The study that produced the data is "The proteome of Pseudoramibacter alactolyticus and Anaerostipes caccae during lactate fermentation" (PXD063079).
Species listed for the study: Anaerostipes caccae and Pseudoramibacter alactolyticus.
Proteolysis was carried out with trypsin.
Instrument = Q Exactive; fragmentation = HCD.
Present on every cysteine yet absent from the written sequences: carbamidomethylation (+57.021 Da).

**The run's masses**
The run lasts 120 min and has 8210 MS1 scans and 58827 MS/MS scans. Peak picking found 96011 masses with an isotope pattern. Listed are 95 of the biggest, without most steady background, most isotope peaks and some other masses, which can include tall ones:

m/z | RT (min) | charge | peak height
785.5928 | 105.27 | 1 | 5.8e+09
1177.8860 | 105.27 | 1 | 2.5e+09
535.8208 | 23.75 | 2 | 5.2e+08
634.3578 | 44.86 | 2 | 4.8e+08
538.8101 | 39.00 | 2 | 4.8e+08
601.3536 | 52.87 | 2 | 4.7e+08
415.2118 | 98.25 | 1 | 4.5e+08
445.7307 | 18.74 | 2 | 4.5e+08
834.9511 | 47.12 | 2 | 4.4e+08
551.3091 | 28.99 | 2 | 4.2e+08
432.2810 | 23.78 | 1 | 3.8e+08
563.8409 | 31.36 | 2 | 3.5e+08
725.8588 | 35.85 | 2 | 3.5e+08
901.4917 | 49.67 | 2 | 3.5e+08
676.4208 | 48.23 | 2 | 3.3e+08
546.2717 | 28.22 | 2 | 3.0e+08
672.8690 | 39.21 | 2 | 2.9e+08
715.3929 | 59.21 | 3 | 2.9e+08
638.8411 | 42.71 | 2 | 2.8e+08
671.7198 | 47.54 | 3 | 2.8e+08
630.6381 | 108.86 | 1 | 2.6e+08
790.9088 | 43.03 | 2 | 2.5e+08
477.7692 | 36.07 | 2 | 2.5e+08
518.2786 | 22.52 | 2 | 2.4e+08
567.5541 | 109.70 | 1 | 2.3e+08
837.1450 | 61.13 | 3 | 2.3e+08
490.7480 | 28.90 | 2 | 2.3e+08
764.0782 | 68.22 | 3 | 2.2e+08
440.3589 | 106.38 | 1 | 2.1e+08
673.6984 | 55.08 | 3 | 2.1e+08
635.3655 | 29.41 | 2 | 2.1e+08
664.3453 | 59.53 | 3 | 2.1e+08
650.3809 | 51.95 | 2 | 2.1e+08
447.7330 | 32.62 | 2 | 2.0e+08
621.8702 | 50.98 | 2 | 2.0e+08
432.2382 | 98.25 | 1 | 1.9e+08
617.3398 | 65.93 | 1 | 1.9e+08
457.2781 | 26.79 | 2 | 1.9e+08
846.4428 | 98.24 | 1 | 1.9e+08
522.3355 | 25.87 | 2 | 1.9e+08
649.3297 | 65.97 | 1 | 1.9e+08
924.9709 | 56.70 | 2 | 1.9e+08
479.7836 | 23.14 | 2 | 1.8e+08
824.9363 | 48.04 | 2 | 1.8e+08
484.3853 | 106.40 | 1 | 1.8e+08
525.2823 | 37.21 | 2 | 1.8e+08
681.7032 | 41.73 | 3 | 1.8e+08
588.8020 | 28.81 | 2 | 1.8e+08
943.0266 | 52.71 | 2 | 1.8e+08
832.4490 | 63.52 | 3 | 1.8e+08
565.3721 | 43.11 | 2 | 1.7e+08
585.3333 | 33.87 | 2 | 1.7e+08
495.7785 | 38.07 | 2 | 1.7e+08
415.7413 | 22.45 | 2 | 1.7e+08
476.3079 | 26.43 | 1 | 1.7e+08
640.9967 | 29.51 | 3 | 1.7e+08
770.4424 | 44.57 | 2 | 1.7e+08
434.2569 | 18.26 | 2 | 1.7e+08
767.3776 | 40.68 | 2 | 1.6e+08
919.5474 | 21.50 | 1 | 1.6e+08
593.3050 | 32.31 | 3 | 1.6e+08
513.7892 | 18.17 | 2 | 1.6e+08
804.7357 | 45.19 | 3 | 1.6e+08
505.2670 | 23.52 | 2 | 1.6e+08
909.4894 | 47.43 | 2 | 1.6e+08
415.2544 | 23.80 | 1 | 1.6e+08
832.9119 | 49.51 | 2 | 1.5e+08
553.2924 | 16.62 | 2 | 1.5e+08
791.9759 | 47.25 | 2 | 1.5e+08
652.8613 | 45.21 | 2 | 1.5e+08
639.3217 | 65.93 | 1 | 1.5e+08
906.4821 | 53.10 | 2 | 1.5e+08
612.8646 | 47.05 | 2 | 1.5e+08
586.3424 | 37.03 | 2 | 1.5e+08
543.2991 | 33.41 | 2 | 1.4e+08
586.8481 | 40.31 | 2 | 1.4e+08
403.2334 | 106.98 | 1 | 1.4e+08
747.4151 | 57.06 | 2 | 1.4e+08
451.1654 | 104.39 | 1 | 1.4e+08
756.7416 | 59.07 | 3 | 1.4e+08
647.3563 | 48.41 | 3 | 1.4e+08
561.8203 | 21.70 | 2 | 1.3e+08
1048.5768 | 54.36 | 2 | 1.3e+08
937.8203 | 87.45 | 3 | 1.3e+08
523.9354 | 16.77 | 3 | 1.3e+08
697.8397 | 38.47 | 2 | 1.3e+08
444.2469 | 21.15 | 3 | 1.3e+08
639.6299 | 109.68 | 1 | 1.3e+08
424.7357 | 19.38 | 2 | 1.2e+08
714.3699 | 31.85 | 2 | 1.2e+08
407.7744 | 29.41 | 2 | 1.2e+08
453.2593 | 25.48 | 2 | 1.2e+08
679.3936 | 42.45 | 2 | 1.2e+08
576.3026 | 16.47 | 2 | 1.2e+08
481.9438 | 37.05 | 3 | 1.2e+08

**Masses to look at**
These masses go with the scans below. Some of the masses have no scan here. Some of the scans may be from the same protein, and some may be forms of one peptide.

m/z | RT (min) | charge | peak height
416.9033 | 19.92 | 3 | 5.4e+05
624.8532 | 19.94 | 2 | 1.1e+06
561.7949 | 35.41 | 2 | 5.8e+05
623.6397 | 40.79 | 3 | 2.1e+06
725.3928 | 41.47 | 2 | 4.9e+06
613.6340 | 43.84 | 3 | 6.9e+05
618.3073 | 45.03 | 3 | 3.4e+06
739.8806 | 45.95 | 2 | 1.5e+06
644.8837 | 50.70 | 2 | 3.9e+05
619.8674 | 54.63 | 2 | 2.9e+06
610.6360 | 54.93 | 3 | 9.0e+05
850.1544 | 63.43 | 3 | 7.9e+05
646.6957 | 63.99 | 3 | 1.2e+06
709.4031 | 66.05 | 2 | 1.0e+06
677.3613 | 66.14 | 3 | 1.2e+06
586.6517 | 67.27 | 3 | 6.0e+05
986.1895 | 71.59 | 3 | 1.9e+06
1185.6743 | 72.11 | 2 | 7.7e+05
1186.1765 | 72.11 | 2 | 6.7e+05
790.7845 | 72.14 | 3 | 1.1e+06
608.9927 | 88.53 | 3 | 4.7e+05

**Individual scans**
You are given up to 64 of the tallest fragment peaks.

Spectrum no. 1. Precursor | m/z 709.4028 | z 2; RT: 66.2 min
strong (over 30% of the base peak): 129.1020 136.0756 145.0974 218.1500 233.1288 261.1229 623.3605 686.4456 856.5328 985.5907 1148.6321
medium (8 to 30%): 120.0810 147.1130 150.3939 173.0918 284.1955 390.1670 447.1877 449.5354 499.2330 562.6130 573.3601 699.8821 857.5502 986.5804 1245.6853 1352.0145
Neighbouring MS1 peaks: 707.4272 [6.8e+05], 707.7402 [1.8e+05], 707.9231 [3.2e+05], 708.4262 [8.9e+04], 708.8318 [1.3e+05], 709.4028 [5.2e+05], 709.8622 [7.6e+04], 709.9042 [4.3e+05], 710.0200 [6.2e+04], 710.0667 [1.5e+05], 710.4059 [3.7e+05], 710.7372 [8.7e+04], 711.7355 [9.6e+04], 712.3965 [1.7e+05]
Shortlist:
- TAPYEGILELLAK (0.99)
Source protein: HAD hydrolase, family IA, variant 3 (ANACAC_00885, B0MBU5, Anaerostipes caccae)
Annotation: [(129.10, "y1-H2O+"), (136.08, "imm Y"), (145.10, "a2+"), (147.11, "y1+"), (173.09, "b2+"), (218.15, "y2+"), (233.13, "int(PY-CO)"), (261.12, "int(PY)"), (284.20, "int(GIL)"), (390.17, "int(PYE)"), (447.19, "int(PYEG)"), (573.36, "y5+"), (623.36, "y11++"), (686.45, "y6+"), (985.59, "y9+")]

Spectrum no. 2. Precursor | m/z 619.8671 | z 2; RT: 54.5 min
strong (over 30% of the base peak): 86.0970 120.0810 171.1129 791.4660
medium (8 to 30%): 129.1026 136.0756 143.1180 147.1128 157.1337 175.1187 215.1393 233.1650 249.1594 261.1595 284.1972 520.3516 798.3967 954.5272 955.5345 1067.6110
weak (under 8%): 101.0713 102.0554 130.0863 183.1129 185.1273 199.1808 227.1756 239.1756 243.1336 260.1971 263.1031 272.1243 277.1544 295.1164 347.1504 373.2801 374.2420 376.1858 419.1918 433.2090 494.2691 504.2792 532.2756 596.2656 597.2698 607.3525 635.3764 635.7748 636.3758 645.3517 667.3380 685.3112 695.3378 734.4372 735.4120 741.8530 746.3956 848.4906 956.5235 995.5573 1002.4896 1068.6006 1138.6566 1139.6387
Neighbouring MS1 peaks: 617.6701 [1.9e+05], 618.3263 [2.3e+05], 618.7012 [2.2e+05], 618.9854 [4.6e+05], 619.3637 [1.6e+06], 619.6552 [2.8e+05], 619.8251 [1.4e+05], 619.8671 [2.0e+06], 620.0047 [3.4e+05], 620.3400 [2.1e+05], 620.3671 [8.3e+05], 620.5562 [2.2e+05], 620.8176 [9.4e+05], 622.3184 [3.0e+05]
Shortlist:
- VAIARALANDPK (0.40)
- another sequence or form (0.60)
Source protein: ABC transporter, ATP-binding protein (ANACAC_00976, B0MBF9, Anaerostipes caccae), if the peptide is right
Annotation: [(86.10, "imm L/I"), (129.10, "y1-H2O+"), (130.09, "y1-NH3+"), (143.12, "a2+"), (147.11, "y1+"), (171.11, "b2+"), (284.20, "b3+"), (955.53, "y9+"), (995.56, "b10+"), (1068.60, "y10+"), (1139.64, "y11+")]

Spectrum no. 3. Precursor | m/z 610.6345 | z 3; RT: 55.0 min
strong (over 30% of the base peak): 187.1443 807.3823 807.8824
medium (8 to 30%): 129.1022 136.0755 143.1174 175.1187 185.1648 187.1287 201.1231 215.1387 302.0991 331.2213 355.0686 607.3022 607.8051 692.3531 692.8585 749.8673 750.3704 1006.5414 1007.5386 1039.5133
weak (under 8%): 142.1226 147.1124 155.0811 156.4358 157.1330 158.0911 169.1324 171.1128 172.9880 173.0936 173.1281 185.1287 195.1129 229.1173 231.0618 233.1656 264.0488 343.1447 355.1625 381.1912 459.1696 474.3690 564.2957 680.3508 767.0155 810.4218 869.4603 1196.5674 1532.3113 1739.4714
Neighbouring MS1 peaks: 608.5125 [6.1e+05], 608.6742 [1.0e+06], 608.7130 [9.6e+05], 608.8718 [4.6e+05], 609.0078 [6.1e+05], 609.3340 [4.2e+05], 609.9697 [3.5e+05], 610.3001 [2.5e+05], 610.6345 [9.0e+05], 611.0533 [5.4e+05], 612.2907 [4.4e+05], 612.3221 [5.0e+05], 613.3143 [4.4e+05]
Shortlist:
- TIDDAVSAFVEAYDRR via the M+2 peak (0.90)
Source protein: HAD hydrolase, family IA, variant 3 (ANACAC_00885, B0MBU5, Anaerostipes caccae)
Annotation: [(136.08, "imm Y"), (158.09, "y1-NH3+"), (175.12, "y1+"), (187.14, "a2+"), (215.14, "b2+"), (302.10, "int(DDA)"), (331.22, "y2+"), (607.30, "y10++"), (607.81, "y10++ 13C"), (680.35, "y5+"), (692.35, "y12++"), (692.86, "y12++ 13C"), (749.87, "y13++"), (750.37, "y13++ 13C"), (807.38, "y14++"), (807.88, "y14++ 13C"), (1196.57, "y10-NH3+")]

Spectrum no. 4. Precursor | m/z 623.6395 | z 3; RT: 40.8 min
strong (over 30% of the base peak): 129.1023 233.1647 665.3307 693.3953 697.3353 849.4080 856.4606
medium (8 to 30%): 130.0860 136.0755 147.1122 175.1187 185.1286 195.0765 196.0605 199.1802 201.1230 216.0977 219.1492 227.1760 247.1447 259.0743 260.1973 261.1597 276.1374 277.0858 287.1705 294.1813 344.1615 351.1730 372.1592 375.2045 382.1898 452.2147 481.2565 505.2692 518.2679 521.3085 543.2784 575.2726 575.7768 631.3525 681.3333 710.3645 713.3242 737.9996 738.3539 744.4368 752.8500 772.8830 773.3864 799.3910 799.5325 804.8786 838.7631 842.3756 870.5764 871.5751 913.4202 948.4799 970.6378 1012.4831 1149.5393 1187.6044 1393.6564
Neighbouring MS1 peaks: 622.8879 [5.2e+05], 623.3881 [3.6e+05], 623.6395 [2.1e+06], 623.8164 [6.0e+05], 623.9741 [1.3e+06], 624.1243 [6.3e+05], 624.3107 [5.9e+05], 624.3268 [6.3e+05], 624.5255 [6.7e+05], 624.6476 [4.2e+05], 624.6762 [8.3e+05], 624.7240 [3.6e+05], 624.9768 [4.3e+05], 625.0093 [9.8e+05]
Shortlist:
- FLSQPFHVAENFTGM[Oxidation]K (0.99)
Source protein: ATP synthase subunit beta (atpD, B0MJ77, Anaerostipes caccae)
Annotation: [(129.10, "y1-H2O+"), (130.09, "y1-NH3+"), (147.11, "y1+"), (233.16, "a2+"), (261.16, "b2+"), (276.14, "y2-H2O+"), (287.17, "y3-CH4SO+"), (351.17, "y3+"), (382.19, "int(PFH)"), (452.21, "y4+"), (481.26, "int(PFHV)"), (505.27, "b9-H2O++"), (575.27, "y10++"), (575.78, "y10++ 13C"), (665.33, "y12-CH4SO++"), (681.33, "int(PFHVAE)"), (697.34, "y12++"), (713.32, "y6+"), (752.85, "y13-NH3++"), (772.88, "y14-CH4SO++"), (773.39, "y14-CH4SO++ 13C"), (804.88, "y14++"), (842.38, "y7+"), (849.41, "y8-CH4SO+"), (913.42, "y8+"), (948.48, "y9-CH4SO+"), (1012.48, "y9+"), (1149.54, "y10+"), (1393.66, "y12+")]

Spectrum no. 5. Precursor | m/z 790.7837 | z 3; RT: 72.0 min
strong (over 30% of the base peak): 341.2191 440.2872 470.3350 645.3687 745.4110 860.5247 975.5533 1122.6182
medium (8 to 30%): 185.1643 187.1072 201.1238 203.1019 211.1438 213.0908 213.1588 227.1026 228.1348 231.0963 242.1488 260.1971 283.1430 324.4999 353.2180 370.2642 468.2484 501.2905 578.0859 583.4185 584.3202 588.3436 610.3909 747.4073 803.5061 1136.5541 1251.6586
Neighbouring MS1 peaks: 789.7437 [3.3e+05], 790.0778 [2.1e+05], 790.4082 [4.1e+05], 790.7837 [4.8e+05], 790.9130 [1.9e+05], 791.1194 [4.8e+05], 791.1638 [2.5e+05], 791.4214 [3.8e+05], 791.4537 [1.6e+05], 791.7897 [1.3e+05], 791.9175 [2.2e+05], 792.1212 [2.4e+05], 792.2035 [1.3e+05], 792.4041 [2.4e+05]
Shortlist:
- IVQVLGPVVDVEFDGGYLPLIK (0.99)
Source protein: ATP synthase subunit beta (atpD, B0MJ77, Anaerostipes caccae)
Annotation: [(185.16, "a2+"), (211.14, "int(LP)"), (213.16, "b2+"), (228.13, "int(VQ)"), (260.20, "y2+"), (341.22, "b3+"), (353.22, "int(GPVV)"), (440.29, "b4+"), (470.34, "y4+"), (583.42, "y5+"), (610.39, "b6+"), (803.51, "y7+"), (860.52, "y8+"), (975.55, "y9+"), (1122.62, "y10+"), (1251.66, "y11+")]

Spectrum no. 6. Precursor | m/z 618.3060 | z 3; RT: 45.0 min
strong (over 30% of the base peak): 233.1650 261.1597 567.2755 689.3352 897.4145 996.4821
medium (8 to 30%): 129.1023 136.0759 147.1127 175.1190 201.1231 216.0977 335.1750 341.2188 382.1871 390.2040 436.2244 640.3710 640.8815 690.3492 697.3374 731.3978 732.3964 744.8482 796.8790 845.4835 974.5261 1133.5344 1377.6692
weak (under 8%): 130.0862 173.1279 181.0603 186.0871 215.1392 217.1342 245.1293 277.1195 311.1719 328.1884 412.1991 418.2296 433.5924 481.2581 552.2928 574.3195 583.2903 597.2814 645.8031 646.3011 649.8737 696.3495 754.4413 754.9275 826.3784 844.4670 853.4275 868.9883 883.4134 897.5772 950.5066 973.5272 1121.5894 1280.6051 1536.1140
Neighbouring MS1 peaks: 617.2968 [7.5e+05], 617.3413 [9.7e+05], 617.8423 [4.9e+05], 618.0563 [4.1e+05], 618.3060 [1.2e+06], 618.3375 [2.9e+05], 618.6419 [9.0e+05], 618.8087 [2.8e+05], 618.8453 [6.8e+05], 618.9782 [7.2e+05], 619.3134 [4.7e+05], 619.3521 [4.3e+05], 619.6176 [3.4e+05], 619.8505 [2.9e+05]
Compared with scan 4, the neutral mass is about 16.00 Da lighter. Shared peaks include that scan's b2+ and y1+. Shifted by that mass: scan 4's y3+ to 335.18, y4+ to 436.22, y6+ to 697.34, y7+ to 826.38, y8+ to 897.41.
Shortlist:
- FLSQPFHVAENFTGMK (0.99)
Source protein: ATP synthase subunit beta (atpD, B0MJ77, Anaerostipes caccae)
Annotation: [(129.10, "y1-H2O+"), (130.09, "y1-NH3+"), (147.11, "y1+"), (173.13, "int(LS-CO)"), (201.12, "int(LS)"), (216.10, "int(SQ)"), (217.13, "int(PF-CO)"), (233.17, "a2+"), (245.13, "int(PF)"), (261.16, "b2+"), (335.18, "y3+"), (382.19, "int(PFH)"), (436.22, "y4+"), (481.26, "int(PFHV)"), (552.29, "int(PFHVA)"), (567.28, "y10++"), (583.29, "y5+"), (689.34, "y12++"), (697.34, "y6+"), (744.85, "y13-NH3++"), (796.88, "y14++"), (826.38, "y7+"), (853.43, "y15++"), (897.41, "y8+"), (996.48, "y9+"), (1133.53, "y10+"), (1280.61, "y11+"), (1377.67, "y12+")]
Probably co-isolated: IFEILAEAEAK, 2+, precursor 617.34. Ions: b3+ 390.20, y4+ 418.23, y7+ 731.40, y9+ 973.53

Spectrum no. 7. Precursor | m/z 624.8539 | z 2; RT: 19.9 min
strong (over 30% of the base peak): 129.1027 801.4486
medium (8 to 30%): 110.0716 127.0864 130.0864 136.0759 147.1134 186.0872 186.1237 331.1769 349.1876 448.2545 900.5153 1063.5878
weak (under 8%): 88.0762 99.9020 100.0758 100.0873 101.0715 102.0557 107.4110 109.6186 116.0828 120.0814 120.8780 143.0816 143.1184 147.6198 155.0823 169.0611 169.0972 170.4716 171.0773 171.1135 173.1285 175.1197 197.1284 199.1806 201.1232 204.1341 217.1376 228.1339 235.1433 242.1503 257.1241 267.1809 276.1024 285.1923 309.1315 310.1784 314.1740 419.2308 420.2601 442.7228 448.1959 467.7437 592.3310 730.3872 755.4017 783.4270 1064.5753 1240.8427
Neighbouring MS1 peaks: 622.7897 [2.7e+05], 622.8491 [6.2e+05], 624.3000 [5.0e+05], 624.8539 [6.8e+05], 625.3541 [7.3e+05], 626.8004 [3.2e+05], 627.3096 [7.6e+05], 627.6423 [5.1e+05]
Shortlist:
- GKYVPVSETIR (0.90)
Source protein: ATP synthase subunit beta (atpD, B0MJ77, Anaerostipes caccae)
Annotation: [(102.06, "imm E"), (136.08, "imm Y"), (169.10, "b2-NH3+"), (175.12, "y1+"), (186.12, "b2+"), (197.13, "int(VP)"), (331.18, "b3-H2O+"), (349.19, "b3+"), (420.26, "a4+"), (448.25, "b4+"), (801.45, "y7+"), (900.52, "y8+"), (1063.59, "y9+")]

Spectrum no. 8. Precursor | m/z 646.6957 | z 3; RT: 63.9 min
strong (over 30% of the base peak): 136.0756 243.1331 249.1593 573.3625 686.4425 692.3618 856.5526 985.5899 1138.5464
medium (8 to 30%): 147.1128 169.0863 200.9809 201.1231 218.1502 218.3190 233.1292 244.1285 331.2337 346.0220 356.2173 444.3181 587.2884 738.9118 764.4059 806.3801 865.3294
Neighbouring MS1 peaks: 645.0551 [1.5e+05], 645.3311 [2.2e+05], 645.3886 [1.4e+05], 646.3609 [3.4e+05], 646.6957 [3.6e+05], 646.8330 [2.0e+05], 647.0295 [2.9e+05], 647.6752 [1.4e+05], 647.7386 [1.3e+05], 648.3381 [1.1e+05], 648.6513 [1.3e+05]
Shortlist:
- YLDKTAPYEGILELLAK via the M+1 peak (0.99)
Source protein: HAD hydrolase, family IA, variant 3 (ANACAC_00885, B0MBU5, Anaerostipes caccae)
Annotation: [(136.08, "imm Y"), (147.11, "y1+"), (201.12, "y2-NH3+"), (218.15, "y2+"), (243.13, "int(LE)"), (244.13, "int(DK)"), (249.16, "a2+"), (331.23, "y3+"), (356.22, "int(ILE)"), (444.32, "y4+"), (573.36, "y5+"), (686.44, "y6+"), (692.36, "b6+"), (856.55, "y8+"), (985.59, "y9+"), (1138.55, "b10+")]

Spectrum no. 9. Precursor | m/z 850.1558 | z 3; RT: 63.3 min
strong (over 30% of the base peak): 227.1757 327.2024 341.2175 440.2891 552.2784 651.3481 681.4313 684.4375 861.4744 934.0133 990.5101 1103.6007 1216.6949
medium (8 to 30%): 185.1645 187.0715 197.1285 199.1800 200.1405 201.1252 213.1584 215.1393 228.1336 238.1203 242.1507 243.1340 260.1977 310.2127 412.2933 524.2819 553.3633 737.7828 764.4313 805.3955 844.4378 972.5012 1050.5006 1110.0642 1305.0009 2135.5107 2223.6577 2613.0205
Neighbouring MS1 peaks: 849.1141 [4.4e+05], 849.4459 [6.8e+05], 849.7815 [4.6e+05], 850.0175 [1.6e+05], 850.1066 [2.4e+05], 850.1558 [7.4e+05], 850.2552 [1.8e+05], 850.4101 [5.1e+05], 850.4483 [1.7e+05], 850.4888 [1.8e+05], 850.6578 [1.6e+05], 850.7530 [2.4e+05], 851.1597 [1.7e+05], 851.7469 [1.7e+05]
Shortlist:
- VINLLQPPTAGQVLIEGNEITSLK via the M+1 peak (0.90)
Source protein: ABC transporter, ATP-binding protein (ANACAC_00976, B0MBF9, Anaerostipes caccae)
Annotation: [(185.16, "a2+"), (187.07, "int(EG)"), (197.13, "int(IT-H2O)"), (199.18, "int(LL-CO)"), (200.14, "int(IN-CO)"), (201.13, "int(SL)"), (213.16, "b2+"), (215.14, "int(IT)"), (227.18, "int(LL)"), (228.13, "int(IN)"), (242.15, "int(LQ)"), (243.13, "int(IE)"), (260.20, "y2+"), (327.20, "b3+"), (341.22, "int(INL)"), (412.29, "a4+"), (440.29, "b4+"), (552.28, "int(PPTAGQ)"), (553.36, "b5+"), (681.43, "b6+"), (844.44, "y8-NH3+"), (861.47, "y8+"), (934.01, "y18++"), (972.50, "y9-H2O+"), (990.51, "y9+"), (1103.60, "y10+"), (1216.69, "y11+")]

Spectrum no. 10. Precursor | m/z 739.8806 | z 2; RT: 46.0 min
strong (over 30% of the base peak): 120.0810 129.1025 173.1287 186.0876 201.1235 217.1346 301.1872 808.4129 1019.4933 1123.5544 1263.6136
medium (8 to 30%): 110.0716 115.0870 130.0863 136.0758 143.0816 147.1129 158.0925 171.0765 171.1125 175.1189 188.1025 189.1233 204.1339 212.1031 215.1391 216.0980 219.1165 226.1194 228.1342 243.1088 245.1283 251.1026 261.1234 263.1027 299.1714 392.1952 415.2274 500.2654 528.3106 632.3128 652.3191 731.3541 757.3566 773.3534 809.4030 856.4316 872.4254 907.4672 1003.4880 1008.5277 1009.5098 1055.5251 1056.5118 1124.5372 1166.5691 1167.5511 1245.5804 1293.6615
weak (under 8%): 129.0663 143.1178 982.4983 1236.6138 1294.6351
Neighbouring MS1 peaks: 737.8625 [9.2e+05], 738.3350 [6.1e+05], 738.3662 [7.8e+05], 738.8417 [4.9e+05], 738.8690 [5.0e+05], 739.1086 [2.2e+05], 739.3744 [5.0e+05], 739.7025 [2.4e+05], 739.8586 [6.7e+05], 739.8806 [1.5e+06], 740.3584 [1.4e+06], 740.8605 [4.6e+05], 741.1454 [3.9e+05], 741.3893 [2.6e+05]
Shortlist:
- NAGLDTVGVSWGFR (0.90)
Source protein: HAD hydrolase, family IA, variant 3 (ANACAC_00885, B0MBU5, Anaerostipes caccae)
Annotation: [(120.08, "imm F"), (158.09, "a2+"), (175.12, "y1+"), (186.09, "b2+"), (243.11, "b3+"), (652.32, "y5+"), (731.35, "precursor-NH3++"), (808.41, "y7+"), (1008.53, "y9+"), (1123.55, "y10+"), (1293.66, "y12+")]

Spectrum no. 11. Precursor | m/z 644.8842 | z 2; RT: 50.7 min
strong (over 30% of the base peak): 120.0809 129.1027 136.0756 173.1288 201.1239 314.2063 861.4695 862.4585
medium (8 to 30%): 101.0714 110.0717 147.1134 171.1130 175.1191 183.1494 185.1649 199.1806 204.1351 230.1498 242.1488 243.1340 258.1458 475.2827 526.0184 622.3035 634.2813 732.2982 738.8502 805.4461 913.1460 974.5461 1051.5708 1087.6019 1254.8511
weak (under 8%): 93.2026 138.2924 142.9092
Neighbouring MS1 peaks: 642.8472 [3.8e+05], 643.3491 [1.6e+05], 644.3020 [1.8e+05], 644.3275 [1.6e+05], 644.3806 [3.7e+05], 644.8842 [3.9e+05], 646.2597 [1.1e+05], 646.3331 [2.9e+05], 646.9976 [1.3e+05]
Shortlist:
- SIIIGSIESALGK via the M+1 peak (0.99)
Source protein: DNA repair protein RecN (recN, B0MDR3, Anaerostipes caccae)
Annotation: [(129.10, "y1-H2O+"), (147.11, "y1+"), (171.11, "int(IG)"), (173.13, "a2+"), (201.12, "b2+"), (204.14, "y2+"), (242.15, "int(ALG)"), (243.13, "int(IE)"), (258.15, "int(IGS)"), (314.21, "b3+"), (475.28, "y5+"), (861.47, "y9+"), (974.55, "y10+")]

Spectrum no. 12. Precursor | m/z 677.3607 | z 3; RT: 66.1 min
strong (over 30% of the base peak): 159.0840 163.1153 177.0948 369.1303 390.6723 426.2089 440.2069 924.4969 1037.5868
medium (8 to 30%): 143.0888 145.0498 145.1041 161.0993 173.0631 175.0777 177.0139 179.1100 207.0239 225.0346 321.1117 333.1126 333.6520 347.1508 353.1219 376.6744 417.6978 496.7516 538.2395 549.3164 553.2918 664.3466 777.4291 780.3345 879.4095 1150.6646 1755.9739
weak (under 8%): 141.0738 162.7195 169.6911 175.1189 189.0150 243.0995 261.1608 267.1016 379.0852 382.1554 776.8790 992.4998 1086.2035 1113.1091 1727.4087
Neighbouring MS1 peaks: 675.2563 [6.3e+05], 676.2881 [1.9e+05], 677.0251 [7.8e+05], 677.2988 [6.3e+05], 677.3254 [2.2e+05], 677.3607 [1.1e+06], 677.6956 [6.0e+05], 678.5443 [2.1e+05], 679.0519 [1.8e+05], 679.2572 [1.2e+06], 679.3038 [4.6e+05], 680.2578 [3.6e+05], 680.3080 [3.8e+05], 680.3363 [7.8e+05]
Shortlist:
- DREHQNVLLFIDNIFR via the M+1 peak (0.99)
Source protein: ATP synthase subunit beta (atpD, B0MJ77, Anaerostipes caccae)
Annotation: [(175.12, "y1+"), (261.16, "int(LF)"), (333.65, "b5++"), (382.16, "b6-NH3++"), (390.67, "b6++"), (440.21, "b7++"), (496.75, "b8++"), (538.24, "b4+"), (549.32, "y4+"), (553.29, "b9++"), (664.35, "y5+"), (777.43, "y6+"), (780.33, "b6+"), (879.41, "b7+"), (924.50, "y7+"), (992.50, "b8+"), (1037.59, "y8+"), (1150.66, "y9+")]

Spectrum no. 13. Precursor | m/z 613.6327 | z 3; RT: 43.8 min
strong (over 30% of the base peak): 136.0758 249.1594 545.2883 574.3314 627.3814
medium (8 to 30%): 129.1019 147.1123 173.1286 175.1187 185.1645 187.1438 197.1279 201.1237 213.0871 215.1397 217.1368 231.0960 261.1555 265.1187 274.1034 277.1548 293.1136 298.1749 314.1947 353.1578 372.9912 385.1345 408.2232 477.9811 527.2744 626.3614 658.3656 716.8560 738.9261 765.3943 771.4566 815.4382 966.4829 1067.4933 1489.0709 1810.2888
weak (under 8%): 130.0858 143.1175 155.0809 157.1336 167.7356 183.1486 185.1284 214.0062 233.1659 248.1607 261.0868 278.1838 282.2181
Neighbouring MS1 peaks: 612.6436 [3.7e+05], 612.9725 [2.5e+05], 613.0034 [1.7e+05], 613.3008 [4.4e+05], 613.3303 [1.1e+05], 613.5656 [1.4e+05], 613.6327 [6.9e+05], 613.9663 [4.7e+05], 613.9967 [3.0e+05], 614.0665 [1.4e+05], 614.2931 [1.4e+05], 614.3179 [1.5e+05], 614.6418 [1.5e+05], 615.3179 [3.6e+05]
Shortlist:
- IYETGDMEQLIHFNK via the M+1 peak (0.99)
Source protein: RelA/SpoT domain protein (ANACAC_01887, B0ME92, Anaerostipes caccae)
Annotation: [(129.10, "y1-H2O+"), (130.09, "y1-NH3+"), (136.08, "imm Y"), (147.11, "y1+"), (249.16, "a2+"), (261.16, "y2+"), (274.10, "int(TGD)"), (277.15, "b2+"), (408.22, "y3+"), (527.27, "y4-H2O+"), (545.29, "y4+"), (658.37, "y5+"), (716.86, "y12++"), (771.46, "y6+")]

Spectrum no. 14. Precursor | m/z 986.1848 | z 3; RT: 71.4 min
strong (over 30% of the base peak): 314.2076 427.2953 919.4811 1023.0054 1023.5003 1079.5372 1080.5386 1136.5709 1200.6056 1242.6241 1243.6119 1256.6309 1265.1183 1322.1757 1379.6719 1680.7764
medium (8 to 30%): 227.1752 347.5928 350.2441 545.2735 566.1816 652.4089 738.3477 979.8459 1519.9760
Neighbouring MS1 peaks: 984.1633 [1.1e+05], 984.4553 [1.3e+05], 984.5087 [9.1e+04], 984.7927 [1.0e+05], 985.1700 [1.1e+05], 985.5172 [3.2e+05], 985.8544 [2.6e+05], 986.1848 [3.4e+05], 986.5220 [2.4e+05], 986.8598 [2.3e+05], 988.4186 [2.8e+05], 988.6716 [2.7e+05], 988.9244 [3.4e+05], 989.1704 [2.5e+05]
Shortlist:
- TVLIQ[Deamidated]ELIHNIATEHGGYSIFTGVGER via the M+1 peak (0.55)
- TVLIQELIHNIATEHGGYSIFTGVGER via the M+2 peak (0.25)
- TVLIQELIHN[Deamidated]IATEHGGYSIFTGVGER via the M+1 peak (0.10)
A deamidated peptide is hard to tell from a heavier isotope of the unmodified one.
Source protein: ATP synthase subunit beta (atpD, B0MJ77, Anaerostipes caccae)
Annotation (first sequence): [(227.18, "int(LI)"), (314.21, "b3+"), (427.30, "b4+"), (979.85, "precursor-H2O+++"), (1023.01, "y19++"), (1023.50, "y19++ 13C"), (1079.54, "y20++"), (1200.61, "y22++"), (1242.62, "y12+"), (1256.63, "y23-NH3++"), (1265.12, "y23++"), (1379.67, "y13+"), (1680.78, "y16+")]

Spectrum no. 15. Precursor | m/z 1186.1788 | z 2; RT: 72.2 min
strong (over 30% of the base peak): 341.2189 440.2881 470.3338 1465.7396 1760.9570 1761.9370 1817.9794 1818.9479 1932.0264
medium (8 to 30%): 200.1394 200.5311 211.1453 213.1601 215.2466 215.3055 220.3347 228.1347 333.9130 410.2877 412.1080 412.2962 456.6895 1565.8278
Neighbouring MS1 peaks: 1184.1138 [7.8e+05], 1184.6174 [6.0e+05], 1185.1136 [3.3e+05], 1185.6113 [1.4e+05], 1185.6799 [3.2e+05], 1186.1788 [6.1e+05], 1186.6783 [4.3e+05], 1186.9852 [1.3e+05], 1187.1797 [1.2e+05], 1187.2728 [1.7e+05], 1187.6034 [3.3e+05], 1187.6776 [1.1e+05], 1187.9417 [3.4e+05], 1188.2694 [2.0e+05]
Shortlist:
- IVQVLGPVVDVEFDGGYLPLIK via the M+1 peak (0.90)
Source protein: ATP synthase subunit beta (atpD, B0MJ77, Anaerostipes caccae)
Annotation: [(200.14, "int(VQ-CO)"), (211.15, "int(LP)"), (213.16, "b2+"), (228.13, "int(VQ)"), (341.22, "b3+"), (440.29, "b4+"), (470.33, "y4+"), (1760.96, "y16+"), (1817.98, "y17+")]

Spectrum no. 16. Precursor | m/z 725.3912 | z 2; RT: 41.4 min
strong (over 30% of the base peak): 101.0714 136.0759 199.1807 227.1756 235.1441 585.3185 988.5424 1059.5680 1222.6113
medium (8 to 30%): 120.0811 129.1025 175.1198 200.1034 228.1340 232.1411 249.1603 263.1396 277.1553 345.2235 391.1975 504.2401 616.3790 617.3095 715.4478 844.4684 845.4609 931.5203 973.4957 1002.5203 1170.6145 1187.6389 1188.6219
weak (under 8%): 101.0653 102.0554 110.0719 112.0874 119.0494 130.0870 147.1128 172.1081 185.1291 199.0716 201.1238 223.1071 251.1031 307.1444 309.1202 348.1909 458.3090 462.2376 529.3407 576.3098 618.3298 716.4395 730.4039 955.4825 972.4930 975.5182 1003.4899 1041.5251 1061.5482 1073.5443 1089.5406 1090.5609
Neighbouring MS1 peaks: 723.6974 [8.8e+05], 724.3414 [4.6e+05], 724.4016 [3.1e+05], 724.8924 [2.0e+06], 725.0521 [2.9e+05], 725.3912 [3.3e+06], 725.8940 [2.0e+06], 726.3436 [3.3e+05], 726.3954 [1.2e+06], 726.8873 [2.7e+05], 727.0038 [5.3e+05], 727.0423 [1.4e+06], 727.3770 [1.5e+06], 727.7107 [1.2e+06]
Shortlist:
- YVQAGSEVSALLGR (0.99)
Source protein: ATP synthase subunit beta (atpD, B0MJ77, Anaerostipes caccae)
Annotation: [(101.07, "imm Q"), (102.06, "imm E"), (112.09, "imm R-NH3"), (136.08, "imm Y"), (172.11, "int(QA-CO)"), (175.12, "y1+"), (185.13, "int(AL)"), (199.18, "int(LL-CO)"), (200.10, "int(QA)"), (227.18, "int(LL)"), (228.13, "int(VQ)"), (232.14, "y2+"), (235.14, "a2+"), (263.14, "b2+"), (345.22, "y3+"), (391.20, "b3+"), (458.31, "y4+"), (462.24, "b4+"), (529.34, "y5+"), (585.32, "y12-H2O++"), (616.38, "y6+"), (715.45, "y7+"), (931.52, "y9+"), (988.54, "y10+"), (1170.61, "y12-NH3+"), (1187.64, "y12+")]

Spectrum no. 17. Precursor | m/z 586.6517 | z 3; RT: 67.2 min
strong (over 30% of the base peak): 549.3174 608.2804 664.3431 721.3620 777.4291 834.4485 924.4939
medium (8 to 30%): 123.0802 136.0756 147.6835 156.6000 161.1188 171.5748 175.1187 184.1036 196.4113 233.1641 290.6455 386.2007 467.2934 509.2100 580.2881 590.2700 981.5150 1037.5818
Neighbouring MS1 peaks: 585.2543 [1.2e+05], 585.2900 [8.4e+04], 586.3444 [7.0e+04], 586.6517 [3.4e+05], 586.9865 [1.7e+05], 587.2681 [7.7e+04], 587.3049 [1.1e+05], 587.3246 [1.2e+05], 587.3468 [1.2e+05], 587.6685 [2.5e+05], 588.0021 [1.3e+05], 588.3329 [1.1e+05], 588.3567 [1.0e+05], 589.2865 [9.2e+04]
Shortlist:
- EHQNVLLFIDNIFR (0.99)
Source protein: ATP synthase subunit beta (atpD, B0MJ77, Anaerostipes caccae)
Annotation: [(175.12, "y1+"), (509.21, "b4+"), (549.32, "y4+"), (580.29, "a5+"), (590.27, "b5-H2O+"), (608.28, "b5+"), (664.34, "y5+"), (721.36, "b6+"), (777.43, "y6+"), (834.45, "b7+"), (924.49, "y7+"), (981.52, "b8+"), (1037.58, "y8+")]

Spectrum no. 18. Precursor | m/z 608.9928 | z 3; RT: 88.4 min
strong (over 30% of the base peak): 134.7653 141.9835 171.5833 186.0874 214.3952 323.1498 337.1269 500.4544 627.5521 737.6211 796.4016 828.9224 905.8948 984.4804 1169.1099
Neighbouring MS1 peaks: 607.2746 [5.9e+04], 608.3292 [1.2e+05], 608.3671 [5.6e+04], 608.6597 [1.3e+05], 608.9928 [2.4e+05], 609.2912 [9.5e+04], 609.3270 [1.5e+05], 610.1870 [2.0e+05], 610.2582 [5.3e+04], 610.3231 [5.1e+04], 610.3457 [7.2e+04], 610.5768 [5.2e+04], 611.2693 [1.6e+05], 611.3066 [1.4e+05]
Shortlist:
- ANIVSEILSTMQNLYK via the M+1 peak (0.60)
- another sequence or form (0.40)
Source protein: RelA/SpoT domain protein (ANACAC_01887, B0ME92, Anaerostipes caccae), if the peptide is right
Annotation: [(186.09, "b2+"), (796.40, "y6+"), (984.48, "y8+")]

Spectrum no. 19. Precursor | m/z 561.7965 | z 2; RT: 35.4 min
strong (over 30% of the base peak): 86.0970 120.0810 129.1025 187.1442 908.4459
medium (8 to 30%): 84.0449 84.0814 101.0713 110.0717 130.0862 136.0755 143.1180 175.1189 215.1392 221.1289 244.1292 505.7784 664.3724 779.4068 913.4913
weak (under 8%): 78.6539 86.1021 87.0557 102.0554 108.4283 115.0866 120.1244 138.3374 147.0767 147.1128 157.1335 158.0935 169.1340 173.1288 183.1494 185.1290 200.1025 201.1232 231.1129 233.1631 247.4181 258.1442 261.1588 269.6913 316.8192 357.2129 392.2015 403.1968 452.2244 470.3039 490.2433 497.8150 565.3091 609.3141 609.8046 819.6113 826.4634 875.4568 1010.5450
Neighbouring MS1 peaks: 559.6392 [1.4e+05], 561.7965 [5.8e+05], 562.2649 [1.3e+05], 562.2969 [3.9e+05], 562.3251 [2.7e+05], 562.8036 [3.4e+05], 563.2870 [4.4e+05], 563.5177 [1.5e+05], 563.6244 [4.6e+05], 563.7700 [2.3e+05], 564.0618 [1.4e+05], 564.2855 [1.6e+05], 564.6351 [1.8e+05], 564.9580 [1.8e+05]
Shortlist:
- TIEDVLNYR (0.99)
Source protein: DNA repair protein RecN (recN, B0MDR3, Anaerostipes caccae)
Annotation: [(84.04, "imm E-H2O"), (86.10, "imm L/I"), (87.06, "imm N"), (102.06, "imm E"), (136.08, "imm Y"), (158.09, "y1-NH3+"), (175.12, "y1+"), (187.14, "a2+"), (215.14, "b2+"), (452.22, "y3+"), (565.31, "y4+"), (664.37, "y5+"), (779.41, "y6+"), (908.45, "y7+")]

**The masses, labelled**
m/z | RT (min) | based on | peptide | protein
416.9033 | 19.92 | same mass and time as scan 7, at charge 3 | GKYVPVSETIR | atpD
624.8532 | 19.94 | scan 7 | GKYVPVSETIR | atpD
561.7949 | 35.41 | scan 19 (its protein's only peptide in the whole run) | TIEDVLNYR | recN (rests on one peptide)
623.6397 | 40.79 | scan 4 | FLSQPFHVAENFTGM[Oxidation]K | atpD
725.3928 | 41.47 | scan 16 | YVQAGSEVSALLGR | atpD
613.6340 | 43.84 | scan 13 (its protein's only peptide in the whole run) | IYETGDMEQLIHFNK via the M+1 peak | RelA/SpoT domain protein (B0ME92) (rests on one peptide)
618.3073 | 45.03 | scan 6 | FLSQPFHVAENFTGMK | atpD
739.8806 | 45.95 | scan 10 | NAGLDTVGVSWGFR | HAD hydrolase, family IA, variant 3 (B0MBU5)
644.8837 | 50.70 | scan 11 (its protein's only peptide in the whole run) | SIIIGSIESALGK via the M+1 peak | recN (rests on one peptide)
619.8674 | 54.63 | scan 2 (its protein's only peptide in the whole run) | VAIARALANDPK (only a guess) | ABC transporter, ATP-binding protein (B0MBF9), if the peptide is right (rests on one peptide)
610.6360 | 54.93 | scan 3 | TIDDAVSAFVEAYDRR via the M+2 peak | HAD hydrolase, family IA, variant 3 (B0MBU5)
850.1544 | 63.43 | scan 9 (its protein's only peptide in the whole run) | VINLLQPPTAGQVLIEGNEITSLK via the M+1 peak | ABC transporter, ATP-binding protein (B0MBF9) (rests on one peptide)
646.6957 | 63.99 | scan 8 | YLDKTAPYEGILELLAK via the M+1 peak | HAD hydrolase, family IA, variant 3 (B0MBU5)
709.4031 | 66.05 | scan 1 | TAPYEGILELLAK | HAD hydrolase, family IA, variant 3 (B0MBU5)
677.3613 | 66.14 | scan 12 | DREHQNVLLFIDNIFR via the M+1 peak | atpD
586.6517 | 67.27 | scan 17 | EHQNVLLFIDNIFR | atpD
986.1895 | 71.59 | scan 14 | TVLIQ[Deamidated]ELIHNIATEHGGYSIFTGVGER via the M+1 peak (uncertain) | atpD
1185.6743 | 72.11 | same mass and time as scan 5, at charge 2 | IVQVLGPVVDVEFDGGYLPLIK | atpD
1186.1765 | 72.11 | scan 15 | IVQVLGPVVDVEFDGGYLPLIK via the M+1 peak | atpD
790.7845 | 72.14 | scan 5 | IVQVLGPVVDVEFDGGYLPLIK | atpD
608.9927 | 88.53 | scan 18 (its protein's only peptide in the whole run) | ANIVSEILSTMQNLYK via the M+1 peak (uncertain) | RelA/SpoT domain protein (B0ME92), if the peptide is right (rests on one peptide)

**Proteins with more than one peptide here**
- Scans 1, 3, 8 and 10: 4 peptides of HAD hydrolase, family IA, variant 3 (ANACAC_00885, B0MBU5, Anaerostipes caccae). These scans cover residues 68-100 and 180-193 of its 222 residues.
- Scans 4, 5, 6, 7, 12, 14, 15, 16 and 17: 7 peptides of ATP synthase subunit beta (atpD, B0MJ77, Anaerostipes caccae). These scans cover residues 6-27, 157-183, 233-262 and 401-427 of its 466 residues.
- Scans 11 and 19: 2 peptides of DNA repair protein RecN (recN, B0MDR3, Anaerostipes caccae). These scans cover residues 36-48 and 319-327 of its 560 residues.